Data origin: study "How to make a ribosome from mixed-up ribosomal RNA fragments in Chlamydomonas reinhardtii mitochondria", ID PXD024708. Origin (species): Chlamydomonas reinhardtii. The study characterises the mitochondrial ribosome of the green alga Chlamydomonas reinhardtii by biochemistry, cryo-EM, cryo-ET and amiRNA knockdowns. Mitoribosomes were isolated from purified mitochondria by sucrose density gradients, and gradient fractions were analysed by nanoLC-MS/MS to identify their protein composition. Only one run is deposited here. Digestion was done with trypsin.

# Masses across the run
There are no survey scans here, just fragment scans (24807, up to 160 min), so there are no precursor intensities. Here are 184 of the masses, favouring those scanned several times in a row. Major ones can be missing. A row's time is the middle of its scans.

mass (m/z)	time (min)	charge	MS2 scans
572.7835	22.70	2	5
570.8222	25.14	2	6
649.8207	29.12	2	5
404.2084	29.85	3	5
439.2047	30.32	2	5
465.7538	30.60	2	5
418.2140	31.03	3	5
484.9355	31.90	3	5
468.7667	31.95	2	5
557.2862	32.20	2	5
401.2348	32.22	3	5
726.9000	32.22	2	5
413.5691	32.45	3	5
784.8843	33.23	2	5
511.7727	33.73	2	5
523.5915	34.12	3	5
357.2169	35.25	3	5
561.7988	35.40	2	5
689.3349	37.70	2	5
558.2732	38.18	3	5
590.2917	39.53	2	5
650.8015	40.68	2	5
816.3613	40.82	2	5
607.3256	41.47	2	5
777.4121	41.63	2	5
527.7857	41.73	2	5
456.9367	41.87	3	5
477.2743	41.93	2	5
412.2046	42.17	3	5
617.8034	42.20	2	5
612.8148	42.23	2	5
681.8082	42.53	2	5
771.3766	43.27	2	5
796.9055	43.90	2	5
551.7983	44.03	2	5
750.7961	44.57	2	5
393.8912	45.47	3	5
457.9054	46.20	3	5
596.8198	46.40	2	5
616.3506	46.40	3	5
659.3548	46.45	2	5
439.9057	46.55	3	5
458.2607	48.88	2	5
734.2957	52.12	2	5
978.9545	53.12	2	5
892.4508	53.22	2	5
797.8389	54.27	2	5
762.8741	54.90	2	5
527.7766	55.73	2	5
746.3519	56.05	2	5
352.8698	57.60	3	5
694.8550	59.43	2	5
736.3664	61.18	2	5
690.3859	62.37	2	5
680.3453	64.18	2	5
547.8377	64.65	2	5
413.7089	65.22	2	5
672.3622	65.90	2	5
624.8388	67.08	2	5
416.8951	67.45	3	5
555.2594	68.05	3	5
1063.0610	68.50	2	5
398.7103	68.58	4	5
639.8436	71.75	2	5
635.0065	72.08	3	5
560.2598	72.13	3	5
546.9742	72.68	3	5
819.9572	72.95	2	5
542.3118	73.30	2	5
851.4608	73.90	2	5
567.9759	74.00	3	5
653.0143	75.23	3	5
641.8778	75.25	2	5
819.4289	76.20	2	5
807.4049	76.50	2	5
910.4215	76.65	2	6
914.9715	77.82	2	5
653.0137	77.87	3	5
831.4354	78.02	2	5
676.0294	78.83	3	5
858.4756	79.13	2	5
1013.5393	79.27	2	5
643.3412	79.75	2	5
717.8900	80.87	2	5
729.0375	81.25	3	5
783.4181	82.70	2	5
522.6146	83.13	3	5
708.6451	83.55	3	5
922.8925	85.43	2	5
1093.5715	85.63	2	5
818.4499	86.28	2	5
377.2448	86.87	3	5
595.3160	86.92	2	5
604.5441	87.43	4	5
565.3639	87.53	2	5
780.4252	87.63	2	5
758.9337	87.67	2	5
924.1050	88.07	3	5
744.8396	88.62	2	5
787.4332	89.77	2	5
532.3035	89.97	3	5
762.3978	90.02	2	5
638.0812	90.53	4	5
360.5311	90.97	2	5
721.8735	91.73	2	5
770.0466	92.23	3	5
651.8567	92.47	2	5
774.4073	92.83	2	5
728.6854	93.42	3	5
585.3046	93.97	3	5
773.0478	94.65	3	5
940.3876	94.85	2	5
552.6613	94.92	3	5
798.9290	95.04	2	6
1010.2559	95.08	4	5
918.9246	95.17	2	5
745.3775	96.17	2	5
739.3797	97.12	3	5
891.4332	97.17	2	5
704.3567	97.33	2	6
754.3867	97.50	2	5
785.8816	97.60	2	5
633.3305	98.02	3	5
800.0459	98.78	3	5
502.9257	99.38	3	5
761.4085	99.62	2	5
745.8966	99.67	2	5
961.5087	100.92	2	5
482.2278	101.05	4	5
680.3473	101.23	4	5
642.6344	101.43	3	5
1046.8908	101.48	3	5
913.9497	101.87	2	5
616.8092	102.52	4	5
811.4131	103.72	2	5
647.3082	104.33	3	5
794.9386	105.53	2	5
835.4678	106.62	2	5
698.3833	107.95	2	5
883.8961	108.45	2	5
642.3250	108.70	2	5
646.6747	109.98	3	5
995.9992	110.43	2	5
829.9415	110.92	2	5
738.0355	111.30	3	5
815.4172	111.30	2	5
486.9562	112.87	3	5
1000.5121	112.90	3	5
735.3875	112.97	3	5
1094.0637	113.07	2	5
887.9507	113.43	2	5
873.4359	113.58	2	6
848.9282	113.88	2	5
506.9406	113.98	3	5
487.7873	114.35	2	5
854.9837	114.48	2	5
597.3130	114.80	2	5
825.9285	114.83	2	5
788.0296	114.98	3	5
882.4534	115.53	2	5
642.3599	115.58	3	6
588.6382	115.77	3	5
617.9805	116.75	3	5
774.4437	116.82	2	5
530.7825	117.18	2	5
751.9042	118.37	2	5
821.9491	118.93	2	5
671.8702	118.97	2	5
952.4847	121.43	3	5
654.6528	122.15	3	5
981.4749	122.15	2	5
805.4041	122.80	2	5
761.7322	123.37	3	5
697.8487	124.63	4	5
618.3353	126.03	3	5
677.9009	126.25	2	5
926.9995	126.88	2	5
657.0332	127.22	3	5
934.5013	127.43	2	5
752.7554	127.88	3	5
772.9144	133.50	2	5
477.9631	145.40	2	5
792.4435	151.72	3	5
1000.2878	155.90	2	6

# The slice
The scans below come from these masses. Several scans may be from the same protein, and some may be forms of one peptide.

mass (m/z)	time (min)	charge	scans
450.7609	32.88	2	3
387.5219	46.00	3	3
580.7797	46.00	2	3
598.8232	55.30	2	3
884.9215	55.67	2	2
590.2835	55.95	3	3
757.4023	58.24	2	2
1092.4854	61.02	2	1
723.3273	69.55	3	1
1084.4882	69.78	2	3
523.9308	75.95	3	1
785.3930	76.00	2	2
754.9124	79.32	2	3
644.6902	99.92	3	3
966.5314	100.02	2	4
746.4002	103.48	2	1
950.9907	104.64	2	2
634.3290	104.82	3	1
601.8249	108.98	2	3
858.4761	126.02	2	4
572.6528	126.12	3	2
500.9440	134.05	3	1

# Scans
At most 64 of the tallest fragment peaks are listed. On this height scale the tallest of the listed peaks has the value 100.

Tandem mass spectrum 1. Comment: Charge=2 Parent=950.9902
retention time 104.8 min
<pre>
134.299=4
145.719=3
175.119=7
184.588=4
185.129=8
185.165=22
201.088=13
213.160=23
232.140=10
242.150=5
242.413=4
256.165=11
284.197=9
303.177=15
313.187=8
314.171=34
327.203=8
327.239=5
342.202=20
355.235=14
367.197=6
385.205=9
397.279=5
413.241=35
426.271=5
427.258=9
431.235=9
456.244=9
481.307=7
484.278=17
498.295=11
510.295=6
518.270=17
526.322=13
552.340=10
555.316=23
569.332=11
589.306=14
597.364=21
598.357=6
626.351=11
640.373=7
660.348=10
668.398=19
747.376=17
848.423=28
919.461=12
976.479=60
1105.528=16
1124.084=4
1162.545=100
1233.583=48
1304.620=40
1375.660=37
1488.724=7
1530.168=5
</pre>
Shortlist:
  VLEALAAAGEGATSAASGAAGR: very strong, 99%
Source protein: Uncharacterized protein (CHLRE_03g148300v5, A0A2K3DVI2)
Annotated peaks:
175.12  y1
185.13  AL internal
185.17  a2
201.09  EA internal
213.16  b2
232.14  y2
256.17  ALA internal
303.18  y3
314.17  LEA internal
327.20  ALAA internal
342.20  b3
385.21  EALA internal
413.24  b4
427.26  LEAL internal
431.24  y5
518.27  y6
526.32  b5
589.31  y7
597.36  b6
660.35  y8
668.40  b7
747.38  y9
848.42  y10
919.46  y11
976.48  y12
1105.53  y13
1162.55  y14
1233.58  y15
1304.62  y16
1375.66  y17
1488.72  y18

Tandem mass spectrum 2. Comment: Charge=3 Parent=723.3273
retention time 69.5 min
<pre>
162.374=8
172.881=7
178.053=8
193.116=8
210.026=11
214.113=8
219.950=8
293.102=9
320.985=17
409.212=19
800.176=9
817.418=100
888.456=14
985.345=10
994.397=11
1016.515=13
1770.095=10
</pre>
Shortlist:
  QMEEYAAGGGASGAAPGSSSGGLR: weak, 60%
  something else: weak, 40%
Source protein: Uncharacterized protein (CHLRE_03g148300v5, A0A2K3DVI2), if the peptide is right
Annotated peaks:
193.12  y4-NH3²⁺
409.21  y9²⁺
817.42  y9
888.46  y10
994.40  b10
1016.52  y12

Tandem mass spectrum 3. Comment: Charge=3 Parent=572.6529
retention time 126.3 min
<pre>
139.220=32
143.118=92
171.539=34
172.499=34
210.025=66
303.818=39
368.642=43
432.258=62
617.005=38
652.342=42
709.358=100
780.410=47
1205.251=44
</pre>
Shortlist:
  AVGGPLASGLLAGGYGSLR: weak, 60%
  something else: weak, 40%
Source protein: Uncharacterized protein (CHLRE_03g148300v5, A0A2K3DVI2), if the peptide is right
Annotated peaks:
143.12  a2
432.26  y4
652.34  y6
709.36  y7
780.41  y8

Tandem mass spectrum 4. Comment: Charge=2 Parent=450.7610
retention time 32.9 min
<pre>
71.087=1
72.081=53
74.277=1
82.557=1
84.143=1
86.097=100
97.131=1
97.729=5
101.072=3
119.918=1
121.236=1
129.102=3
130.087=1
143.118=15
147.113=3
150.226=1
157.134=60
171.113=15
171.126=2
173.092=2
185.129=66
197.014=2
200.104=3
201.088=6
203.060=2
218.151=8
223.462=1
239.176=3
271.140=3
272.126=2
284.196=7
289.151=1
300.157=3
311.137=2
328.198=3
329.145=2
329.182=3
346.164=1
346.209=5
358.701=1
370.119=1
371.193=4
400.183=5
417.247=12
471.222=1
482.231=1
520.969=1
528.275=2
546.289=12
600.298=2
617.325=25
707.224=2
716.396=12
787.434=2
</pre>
Shortlist:
  LAVAEAQAK: very strong, 99%
Source protein: Uncharacterized protein (CHLRE_03g148300v5, A0A2K3DVI2)
Annotated peaks:
72.08  Imm-V
86.10  Imm-L/I
101.07  Imm-Q
129.10  y1-H2O
130.09  y1-NH3
143.12  AV-CO internal
147.11  y1
157.13  a2
171.11  AV internal
173.09  AE-CO internal
185.13  b2
200.10  AQ internal
201.09  AE internal
218.15  y2
271.14  AQA internal
272.13  AEA internal
284.20  b3
300.16  VAE internal
311.14  EAQ-H2O internal
328.20  y3-H2O
329.15  EAQ internal
329.18  y3-NH3
346.21  y3
358.70  y7²⁺
371.19  AVAE internal
400.18  AEAQ internal
417.25  y4
528.28  y5-H2O
546.29  y5
600.30  y6-NH3
617.33  y6
716.40  y7
787.43  y8

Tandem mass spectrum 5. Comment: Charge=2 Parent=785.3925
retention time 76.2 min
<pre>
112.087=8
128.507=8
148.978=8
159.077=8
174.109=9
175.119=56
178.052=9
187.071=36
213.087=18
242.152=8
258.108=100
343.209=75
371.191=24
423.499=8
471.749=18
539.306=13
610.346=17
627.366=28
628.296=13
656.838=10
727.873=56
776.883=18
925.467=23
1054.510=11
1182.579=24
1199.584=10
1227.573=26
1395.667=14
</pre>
Shortlist:
  DAALQEWEAGRPAR: very strong, 99%
Source protein: Uncharacterized protein (CHLRE_03g148300v5, A0A2K3DVI2)
Annotated peaks:
112.09  Imm-R-NH3
159.08  a2
175.12  y1
187.07  b2
242.15  LQ internal
258.11  b3
343.21  y3
371.19  b4
471.75  y8²⁺
539.31  y5-NH3
610.35  y6-NH3
627.37  y6
628.30  b6
656.84  y11²⁺
727.87  y13²⁺
776.88  precursor-NH3²⁺
925.47  y8-NH3
1054.51  y9-NH3
1182.58  y10-NH3
1199.58  y10
1227.57  b11
1395.67  b13

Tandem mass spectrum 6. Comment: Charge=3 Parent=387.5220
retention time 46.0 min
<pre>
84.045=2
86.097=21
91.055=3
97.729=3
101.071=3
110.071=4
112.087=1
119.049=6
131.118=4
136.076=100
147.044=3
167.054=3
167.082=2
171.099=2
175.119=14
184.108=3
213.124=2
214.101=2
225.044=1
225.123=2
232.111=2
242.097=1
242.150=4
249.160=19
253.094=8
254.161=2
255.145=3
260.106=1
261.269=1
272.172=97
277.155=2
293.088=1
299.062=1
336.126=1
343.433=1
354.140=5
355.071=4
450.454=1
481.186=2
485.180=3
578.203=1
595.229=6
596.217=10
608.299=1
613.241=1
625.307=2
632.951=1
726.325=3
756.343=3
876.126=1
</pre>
Shortlist:
  YLQMTHDPR: strong, 95%
Source protein: Uncharacterized protein (CHLRE_03g148300v5, A0A2K3DVI2)
Annotated peaks:
84.05  Imm-Q-NH3
86.10  Imm-L/I
101.07  Imm-Q
110.07  Imm-H
112.09  Imm-R-NH3
136.08  Imm-Y
175.12  y1
232.11  QM-CO internal
242.15  LQ internal
249.16  a2
253.09  HD internal
254.16  y2-H2O
255.15  y2-NH3
260.11  QM internal
272.17  y2
277.16  b2
354.14  THD internal
485.18  MTHD internal
625.31  y5
756.34  y6

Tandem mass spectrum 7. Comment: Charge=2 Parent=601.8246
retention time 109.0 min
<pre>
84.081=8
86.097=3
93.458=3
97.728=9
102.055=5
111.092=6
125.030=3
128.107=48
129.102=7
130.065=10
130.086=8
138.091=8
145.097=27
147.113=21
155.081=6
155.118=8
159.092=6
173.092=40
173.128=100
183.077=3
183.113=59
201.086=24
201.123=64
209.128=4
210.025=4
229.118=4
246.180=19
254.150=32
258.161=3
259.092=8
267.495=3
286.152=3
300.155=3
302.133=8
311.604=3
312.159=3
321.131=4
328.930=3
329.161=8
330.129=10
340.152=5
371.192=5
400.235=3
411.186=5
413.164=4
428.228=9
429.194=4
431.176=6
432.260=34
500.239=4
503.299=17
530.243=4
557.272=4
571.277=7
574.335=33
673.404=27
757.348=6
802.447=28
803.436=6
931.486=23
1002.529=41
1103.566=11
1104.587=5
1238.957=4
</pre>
Shortlist:
  VTAEEVAAWVK: very strong, 99%
Source protein: Uncharacterized protein (CHLRE_03g148300v5, A0A2K3DVI2)
Annotated peaks:
84.08  Imm-K-NH3
102.06  Imm-E
129.10  y1-H2O
130.09  y1-NH3
145.10  TA-CO internal
147.11  y1
155.08  TA-H2O internal
159.09  Imm-W
173.09  TA internal
173.13  a2
183.08  AE-H2O internal
183.11  b2-H2O
201.09  AE internal
201.12  b2
229.12  EV internal
246.18  y2
254.15  b3-H2O
258.16  WV-CO internal
259.09  EE internal
286.15  WV internal
300.16  EVA internal
302.13  TAE internal
329.16  AAW internal
330.13  AEE internal
371.19  EVAA internal
428.23  VAAW internal
431.18  TAEE internal
432.26  y3
503.30  y4
530.24  b5
574.34  y5
673.40  y6
802.45  y7
931.49  y8
1002.53  y9
1103.57  y10

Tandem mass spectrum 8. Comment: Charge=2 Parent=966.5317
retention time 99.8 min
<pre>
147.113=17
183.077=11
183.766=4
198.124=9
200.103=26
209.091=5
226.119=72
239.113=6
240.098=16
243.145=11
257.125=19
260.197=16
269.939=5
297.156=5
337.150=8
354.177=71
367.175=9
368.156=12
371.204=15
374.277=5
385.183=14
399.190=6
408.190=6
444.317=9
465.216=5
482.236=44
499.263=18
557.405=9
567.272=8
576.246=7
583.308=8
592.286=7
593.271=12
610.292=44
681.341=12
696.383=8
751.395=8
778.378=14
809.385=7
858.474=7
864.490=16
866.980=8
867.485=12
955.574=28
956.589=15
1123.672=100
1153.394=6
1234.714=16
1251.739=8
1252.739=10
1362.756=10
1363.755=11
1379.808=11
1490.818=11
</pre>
Shortlist:
  AQPQQQQPAPATELALLK: very strong, 99%
Source protein: Uncharacterized protein (CHLRE_03g148300v5, A0A2K3DVI2)
Annotated peaks:
147.11  y1
183.08  b2-NH3
200.10  b2
260.20  y2
297.16  b3
354.18  QPQ internal
385.18  QQQ internal
399.19  PATE internal
408.19  b4-NH3
444.32  y4
482.24  QPQQ internal
557.41  y5
583.31  PATELA internal
610.29  PQQQQ internal
681.34  b6
809.39  b7
858.47  y16-NH3²⁺
866.98  y16²⁺
867.49  y16²⁺+i
955.57  y9
1123.67  y11
1234.71  y12-NH3
1251.74  y12
1252.74  y12+i
1362.76  y13-NH3
1363.76  y13-NH3+i
1379.81  y13
1490.82  y14-NH3

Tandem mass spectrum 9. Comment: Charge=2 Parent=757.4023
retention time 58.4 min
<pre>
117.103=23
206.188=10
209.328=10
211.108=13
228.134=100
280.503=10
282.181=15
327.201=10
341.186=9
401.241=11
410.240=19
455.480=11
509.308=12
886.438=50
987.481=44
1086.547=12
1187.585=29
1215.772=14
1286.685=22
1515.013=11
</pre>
Shortlist:
  VQVTVTPEAAQSQR: strong, 90%
Source protein: Uncharacterized protein (CHLRE_03g148300v5, A0A2K3DVI2)
Annotated peaks:
211.11  b2-NH3
228.13  b2
327.20  b3
401.24  VTVT internal
410.24  b4-H2O
509.31  b5-H2O
886.44  y8
987.48  y9
1086.55  y10
1187.59  y11
1286.69  y12

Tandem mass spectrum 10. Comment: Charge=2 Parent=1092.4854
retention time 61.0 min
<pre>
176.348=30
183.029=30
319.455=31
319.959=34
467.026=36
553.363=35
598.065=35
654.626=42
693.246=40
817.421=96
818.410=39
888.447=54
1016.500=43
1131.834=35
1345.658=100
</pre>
Shortlist:
  QM(ox)EEYAAGGGASGAAPGSSSGGLR: weak, 60%
  something else: weak, 40%
Source protein: Uncharacterized protein (CHLRE_03g148300v5, A0A2K3DVI2), if the peptide is right
Annotated peaks:
817.42  y9
888.45  y10
1016.50  y12
1345.66  y17

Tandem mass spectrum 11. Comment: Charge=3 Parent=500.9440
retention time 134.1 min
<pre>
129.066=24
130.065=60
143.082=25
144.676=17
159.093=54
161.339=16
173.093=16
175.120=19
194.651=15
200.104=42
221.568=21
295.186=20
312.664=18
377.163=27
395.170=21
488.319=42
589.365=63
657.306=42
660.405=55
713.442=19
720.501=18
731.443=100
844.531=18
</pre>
Shortlist:
  AGAAAEWLAATSLLR: very strong, 99%
Source protein: Uncharacterized protein (CHLRE_03g148300v5, A0A2K3DVI2)
Annotated peaks:
129.07  b2
143.08  AA internal
159.09  Imm-W
173.09  AT internal
175.12  y1
200.10  b3
295.19  y5²⁺
488.32  y4
589.37  y5
657.31  b7
660.41  y6
713.44  y7-H2O
731.44  y7
844.53  y8

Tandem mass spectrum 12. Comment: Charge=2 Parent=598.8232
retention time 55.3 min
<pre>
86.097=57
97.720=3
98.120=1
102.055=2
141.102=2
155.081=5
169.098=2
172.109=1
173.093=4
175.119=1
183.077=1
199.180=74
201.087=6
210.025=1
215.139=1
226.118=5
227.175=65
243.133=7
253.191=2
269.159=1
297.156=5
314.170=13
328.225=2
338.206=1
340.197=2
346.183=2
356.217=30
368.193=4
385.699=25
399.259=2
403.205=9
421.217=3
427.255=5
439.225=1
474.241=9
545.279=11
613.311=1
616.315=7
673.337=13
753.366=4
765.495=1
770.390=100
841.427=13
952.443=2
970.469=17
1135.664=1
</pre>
Shortlist:
  LLEAPGAAAGGGGR: very strong, 99%
Source protein: Uncharacterized protein (CHLRE_03g148300v5, A0A2K3DVI2)
Annotated peaks:
86.10  Imm-L/I
102.06  Imm-E
141.10  AP-CO internal
155.08  PG internal
169.10  AP internal
173.09  EA-CO internal
175.12  y1
183.08  EA-H2O internal
199.18  a2
201.09  EA internal
215.14  LE-CO internal
226.12  APG internal
227.18  b2
243.13  LE internal
297.16  APGA internal
314.17  LEA internal
328.23  a3
338.21  b3-H2O
346.18  y4
356.22  b3
368.19  PGAAA internal
385.70  y10²⁺
399.26  a4
403.21  y5
421.22  y11²⁺
427.26  b4
474.24  y6
545.28  y7
616.32  y8
673.34  y9
753.37  y10-NH3
770.39  y10
841.43  y11
970.47  y12

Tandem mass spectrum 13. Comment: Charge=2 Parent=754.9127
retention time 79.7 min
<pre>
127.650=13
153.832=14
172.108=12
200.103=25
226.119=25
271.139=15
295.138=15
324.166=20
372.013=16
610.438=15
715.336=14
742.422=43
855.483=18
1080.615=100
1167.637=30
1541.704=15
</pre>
Shortlist:
  QAAASPGALPAALQSR: strong, 90%
Source protein: Uncharacterized protein (CHLRE_03g148300v5, A0A2K3DVI2)
Annotated peaks:
172.11  a2
200.10  b2
226.12  PGA internal
271.14  b3
324.17  b4-H2O
742.42  y7
1080.62  y11
1167.64  y12

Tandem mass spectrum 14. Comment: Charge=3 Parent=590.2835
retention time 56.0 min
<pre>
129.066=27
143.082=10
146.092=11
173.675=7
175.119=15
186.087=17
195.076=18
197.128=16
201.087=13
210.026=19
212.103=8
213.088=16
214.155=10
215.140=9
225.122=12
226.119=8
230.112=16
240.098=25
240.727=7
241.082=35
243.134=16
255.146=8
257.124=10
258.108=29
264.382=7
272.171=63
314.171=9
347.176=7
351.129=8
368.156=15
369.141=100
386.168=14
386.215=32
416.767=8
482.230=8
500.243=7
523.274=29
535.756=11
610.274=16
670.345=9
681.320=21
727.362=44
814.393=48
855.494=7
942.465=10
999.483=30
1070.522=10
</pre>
Shortlist:
  QEQLEAAGQSGFHNPR: very strong, 99%
Source protein: Uncharacterized protein (CHLRE_03g148300v5, A0A2K3DVI2)
Annotated peaks:
129.07  AG internal
143.08  AA internal
175.12  y1
186.09  GQ internal
201.09  EA internal
212.10  NP internal
215.14  LE-CO internal
225.12  LE-H2O internal
230.11  a2
240.10  b2-H2O
241.08  b2-NH3
243.13  LE internal
255.15  y2-NH3
257.12  AGQ internal
258.11  b2
272.17  y2
314.17  LEA internal
368.16  b3-H2O
369.14  b3-NH3
386.17  b3
386.22  y3
482.23  b4-NH3
500.24  y9²⁺
523.27  y4
535.76  y10²⁺
610.27  b5-H2O
670.35  y5
681.32  b6-H2O
727.36  y6
814.39  y7
942.47  y8
999.48  y9
1070.52  y10

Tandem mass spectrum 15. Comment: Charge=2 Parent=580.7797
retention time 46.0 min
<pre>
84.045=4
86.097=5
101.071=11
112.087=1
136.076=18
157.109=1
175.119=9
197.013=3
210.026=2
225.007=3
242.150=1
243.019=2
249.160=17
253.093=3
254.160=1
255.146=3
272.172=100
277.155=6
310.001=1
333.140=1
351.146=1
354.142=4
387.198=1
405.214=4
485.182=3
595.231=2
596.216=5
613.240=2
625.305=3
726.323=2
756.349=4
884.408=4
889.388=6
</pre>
Same neutral mass as scan 6, in a different charge state and at about the same time. Shared peaks include that scan's b2, y1, y2, y5 and y6.
Shortlist:
  YLQMTHDPR: very strong, 99%
Source protein: Uncharacterized protein (CHLRE_03g148300v5, A0A2K3DVI2)
Annotated peaks:
84.05  Imm-Q-NH3
86.10  Imm-L/I
101.07  Imm-Q
112.09  Imm-R-NH3
136.08  Imm-Y
157.11  y1-H2O
175.12  y1
242.15  LQ internal
249.16  a2
253.09  HD internal
254.16  y2-H2O
255.15  y2-NH3
272.17  y2
277.16  b2
354.14  THD internal
387.20  y3
405.21  b3
485.18  MTHD internal
625.31  y5
756.35  y6
884.41  y7
889.39  b7

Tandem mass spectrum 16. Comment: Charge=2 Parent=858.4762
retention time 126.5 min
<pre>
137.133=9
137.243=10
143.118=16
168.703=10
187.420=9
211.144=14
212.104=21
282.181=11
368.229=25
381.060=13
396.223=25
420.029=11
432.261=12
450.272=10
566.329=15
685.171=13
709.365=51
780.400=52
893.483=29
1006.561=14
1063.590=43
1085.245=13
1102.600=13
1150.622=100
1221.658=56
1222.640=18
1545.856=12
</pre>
Shortlist:
  AVGGPLASGLLAGGYGSLR: very strong, 99%
Source protein: Uncharacterized protein (CHLRE_03g148300v5, A0A2K3DVI2)
Annotated peaks:
143.12  a2
211.14  PL internal
212.10  GGP internal
282.18  PLA internal
432.26  y4
566.33  b7
709.37  y7
780.40  y8
893.48  y9
1006.56  y10
1063.59  y11
1150.62  y12
1221.66  y13

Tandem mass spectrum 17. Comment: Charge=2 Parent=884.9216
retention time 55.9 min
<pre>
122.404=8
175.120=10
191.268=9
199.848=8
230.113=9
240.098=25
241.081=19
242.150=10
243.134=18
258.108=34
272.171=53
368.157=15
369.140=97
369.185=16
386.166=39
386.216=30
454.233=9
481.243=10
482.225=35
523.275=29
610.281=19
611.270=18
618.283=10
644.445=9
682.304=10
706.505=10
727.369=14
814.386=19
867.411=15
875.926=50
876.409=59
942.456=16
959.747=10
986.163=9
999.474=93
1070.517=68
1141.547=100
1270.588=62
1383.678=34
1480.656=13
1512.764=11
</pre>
Same neutral mass as scan 14, in a different charge state and at about the same time. Shared peaks include that scan's y2, y3, y4, y6, y7, y8, y9 and y10.
Shortlist:
  QEQLEAAGQSGFHNPR: very strong, 99%
Source protein: Uncharacterized protein (CHLRE_03g148300v5, A0A2K3DVI2)
Annotated peaks:
175.12  y1
230.11  a2
240.10  b2-H2O
241.08  b2-NH3
242.15  QL internal
243.13  LE internal
258.11  b2
272.17  y2
368.16  b3-H2O
369.14  b3-NH3
369.19  y3-NH3
386.17  b3
386.22  y3
481.24  b4-H2O
482.23  b4-NH3
523.28  y4
610.28  b5-H2O
611.27  b5-NH3
682.30  b6-NH3
727.37  y6
814.39  y7
875.93  precursor-H2O²⁺
876.41  precursor-NH3²⁺
942.46  y8
999.47  y9
1070.52  y10
1141.55  y11
1270.59  y12
1383.68  y13
1480.66  b14-NH3

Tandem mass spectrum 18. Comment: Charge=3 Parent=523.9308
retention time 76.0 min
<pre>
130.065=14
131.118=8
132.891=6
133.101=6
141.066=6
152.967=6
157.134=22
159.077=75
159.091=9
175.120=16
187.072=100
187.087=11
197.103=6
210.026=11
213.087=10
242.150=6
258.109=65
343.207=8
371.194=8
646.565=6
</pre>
The same neutral mass as scan 5, at another charge and at about the same time. Shared peaks include that scan's b2, b3, b4, y1 and y3.
Shortlist:
  DAALQEWEAGRPAR: strong, 90%
Source protein: Uncharacterized protein (CHLRE_03g148300v5, A0A2K3DVI2)
Annotated peaks:
159.08  a2
159.09  Imm-W
175.12  y1
187.07  b2
242.15  LQ internal
258.11  b3
343.21  y3
371.19  b4

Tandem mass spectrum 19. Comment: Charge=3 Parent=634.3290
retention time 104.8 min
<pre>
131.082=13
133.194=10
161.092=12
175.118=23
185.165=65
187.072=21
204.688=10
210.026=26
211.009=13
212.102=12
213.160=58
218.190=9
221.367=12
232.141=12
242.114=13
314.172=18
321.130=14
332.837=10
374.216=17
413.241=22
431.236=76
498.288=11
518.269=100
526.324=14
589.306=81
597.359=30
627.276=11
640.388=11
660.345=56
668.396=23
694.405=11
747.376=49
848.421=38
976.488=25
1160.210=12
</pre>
The same neutral mass as scan 1, at another charge and at about the same time. The peaks in common include scan 1's y2, y5, y6, y7, y8, y9, y10 and y12.
Shortlist:
  VLEALAAAGEGATSAASGAAGR: very strong, 99%
Source protein: Uncharacterized protein (CHLRE_03g148300v5, A0A2K3DVI2)
Annotated peaks:
175.12  y1
185.17  a2
187.07  GE internal
213.16  b2
232.14  y2
314.17  LEA internal
374.22  y4
413.24  b4
431.24  y5
518.27  y6
526.32  b5
589.31  y7
597.36  b6
660.35  y8
668.40  b7
747.38  y9
848.42  y10
976.49  y12

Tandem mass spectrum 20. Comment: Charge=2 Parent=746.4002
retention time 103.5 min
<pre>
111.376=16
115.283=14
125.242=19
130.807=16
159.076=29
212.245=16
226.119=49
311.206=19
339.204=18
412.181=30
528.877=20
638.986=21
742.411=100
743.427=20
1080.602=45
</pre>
Shortlist:
  (pyro)-QAAASPGALPAALQSR: weak, 60%
  something else: weak, 40%
Source protein: Uncharacterized protein (CHLRE_03g148300v5, A0A2K3DVI2), if the peptide is right
Annotated peaks:
159.08  AS internal
226.12  a3
339.20  PGAL internal
412.18  b5
742.41  y7
1080.60  y11

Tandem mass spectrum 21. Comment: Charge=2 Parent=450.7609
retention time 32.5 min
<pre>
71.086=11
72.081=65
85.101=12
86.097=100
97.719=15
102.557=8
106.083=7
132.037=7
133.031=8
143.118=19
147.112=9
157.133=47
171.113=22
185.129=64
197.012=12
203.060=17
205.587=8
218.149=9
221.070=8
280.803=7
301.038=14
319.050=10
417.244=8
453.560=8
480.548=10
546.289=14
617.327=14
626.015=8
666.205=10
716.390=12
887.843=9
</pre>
The same precursor as scan 4 and at about the same time. Shared peaks include that scan's b2, y1, y2, y4, y5, y6 and y7.
Shortlist:
  LAVAEAQAK: very strong, 99%
Source protein: Uncharacterized protein (CHLRE_03g148300v5, A0A2K3DVI2)
Annotated peaks:
72.08  Imm-V
86.10  Imm-L/I
143.12  AV-CO internal
147.11  y1
157.13  a2
171.11  AV internal
185.13  b2
218.15  y2
417.24  y4
546.29  y5
617.33  y6
716.39  y7

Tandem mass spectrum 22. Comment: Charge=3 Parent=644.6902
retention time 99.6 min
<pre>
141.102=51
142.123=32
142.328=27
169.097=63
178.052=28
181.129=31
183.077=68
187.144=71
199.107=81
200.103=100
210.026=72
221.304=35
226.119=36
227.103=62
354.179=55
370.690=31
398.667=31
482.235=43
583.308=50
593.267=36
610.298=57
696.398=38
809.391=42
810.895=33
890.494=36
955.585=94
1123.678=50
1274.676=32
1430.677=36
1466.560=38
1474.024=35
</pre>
Same neutral mass as scan 8, in a different charge state and at about the same time. Shared peaks include scan 8's b2, b7, y9 and y11.
Shortlist:
  AQPQQQQPAPATELALLK: weak, 60%
  something else: weak, 40%
Source protein: Uncharacterized protein (CHLRE_03g148300v5, A0A2K3DVI2), if the peptide is right
Annotated peaks:
183.08  b2-NH3
187.14  y3²⁺
200.10  b2
354.18  QPQ internal
482.24  QPQQ internal
583.31  PATELA internal
610.30  PQQQQ internal
809.39  b7
955.59  y9
1123.68  y11

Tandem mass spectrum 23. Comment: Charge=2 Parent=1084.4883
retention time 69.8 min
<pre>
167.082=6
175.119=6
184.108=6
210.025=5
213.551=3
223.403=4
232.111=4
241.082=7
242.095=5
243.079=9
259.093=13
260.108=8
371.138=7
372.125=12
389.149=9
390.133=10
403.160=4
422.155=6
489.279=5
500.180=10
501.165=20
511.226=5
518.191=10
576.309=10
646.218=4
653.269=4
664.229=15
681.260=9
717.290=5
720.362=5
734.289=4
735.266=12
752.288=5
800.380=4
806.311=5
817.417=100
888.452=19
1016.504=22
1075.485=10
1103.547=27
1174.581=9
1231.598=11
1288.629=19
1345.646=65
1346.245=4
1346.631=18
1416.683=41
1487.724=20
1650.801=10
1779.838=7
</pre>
Shortlist:
  QMEEYAAGGGASGAAPGSSSGGLR: very strong, 99%
Source protein: Uncharacterized protein (CHLRE_03g148300v5, A0A2K3DVI2)
Annotated peaks:
175.12  y1
232.11  a2
241.08  EE-H2O internal
242.10  b2-H2O
243.08  b2-NH3
259.09  EE internal
260.11  b2
371.14  b3-H2O
372.13  b3-NH3
389.15  b3
390.13  MEE internal
422.16  EEY internal
489.28  y5
500.18  b4-H2O
501.17  b4-NH3
518.19  b4
576.31  y6
664.23  b5-NH3
681.26  b5
720.36  y8
734.29  b6-H2O
735.27  b6-NH3
752.29  b6
800.38  y9-NH3
806.31  b7-NH3
817.42  y9
888.45  y10
1016.50  y12
1075.49  precursor-H2O²⁺
1103.55  y13
1174.58  y14
1231.60  y15
1288.63  y16
1345.65  y17
1416.68  y18
1487.72  y19
1650.80  y20
1779.84  y21

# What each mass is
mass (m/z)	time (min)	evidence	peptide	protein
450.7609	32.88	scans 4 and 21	LAVAEAQAK	Uncharacterized protein (A0A2K3DVI2)
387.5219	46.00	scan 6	YLQMTHDPR	Uncharacterized protein (A0A2K3DVI2)
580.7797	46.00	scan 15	YLQMTHDPR	Uncharacterized protein (A0A2K3DVI2)
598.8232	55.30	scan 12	LLEAPGAAAGGGGR	Uncharacterized protein (A0A2K3DVI2)
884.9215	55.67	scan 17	QEQLEAAGQSGFHNPR	Uncharacterized protein (A0A2K3DVI2)
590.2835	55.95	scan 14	QEQLEAAGQSGFHNPR	Uncharacterized protein (A0A2K3DVI2)
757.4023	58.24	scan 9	VQVTVTPEAAQSQR	Uncharacterized protein (A0A2K3DVI2)
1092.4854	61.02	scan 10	QM(ox)EEYAAGGGASGAAPGSSSGGLR (uncertain)	Uncharacterized protein (A0A2K3DVI2), if the peptide is right
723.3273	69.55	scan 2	QMEEYAAGGGASGAAPGSSSGGLR (uncertain)	Uncharacterized protein (A0A2K3DVI2), if the peptide is right
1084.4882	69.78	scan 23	QMEEYAAGGGASGAAPGSSSGGLR	Uncharacterized protein (A0A2K3DVI2)
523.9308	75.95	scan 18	DAALQEWEAGRPAR	Uncharacterized protein (A0A2K3DVI2)
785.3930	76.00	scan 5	DAALQEWEAGRPAR	Uncharacterized protein (A0A2K3DVI2)
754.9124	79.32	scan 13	QAAASPGALPAALQSR	Uncharacterized protein (A0A2K3DVI2)
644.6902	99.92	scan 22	AQPQQQQPAPATELALLK (uncertain)	Uncharacterized protein (A0A2K3DVI2), if the peptide is right
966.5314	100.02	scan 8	AQPQQQQPAPATELALLK	Uncharacterized protein (A0A2K3DVI2)
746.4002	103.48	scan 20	(pyro)-QAAASPGALPAALQSR (uncertain)	Uncharacterized protein (A0A2K3DVI2), if the peptide is right
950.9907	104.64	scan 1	VLEALAAAGEGATSAASGAAGR	Uncharacterized protein (A0A2K3DVI2)
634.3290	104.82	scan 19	VLEALAAAGEGATSAASGAAGR	Uncharacterized protein (A0A2K3DVI2)
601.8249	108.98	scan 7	VTAEEVAAWVK	Uncharacterized protein (A0A2K3DVI2)
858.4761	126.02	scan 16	AVGGPLASGLLAGGYGSLR	Uncharacterized protein (A0A2K3DVI2)
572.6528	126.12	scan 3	AVGGPLASGLLAGGYGSLR (uncertain)	Uncharacterized protein (A0A2K3DVI2), if the peptide is right
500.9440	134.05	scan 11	AGAAAEWLAATSLLR	Uncharacterized protein (A0A2K3DVI2)

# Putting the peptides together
- Scans 1, 4, 5, 6, 7, 8, 9, 11, 12, 13, 14, 15, 16, 17, 18, 19, 21 and 23: 13 peptides of Uncharacterized protein (CHLRE_03g148300v5, A0A2K3DVI2). These scans cover residues 11-34, 122-139, 216-224, 256-270, 320-346, 384-402, 419-432, 549-570, 601-614, 727-735 and 799-828 of its 960 residues. Scans 2, 3, 10, 20 and 22 may belong here too.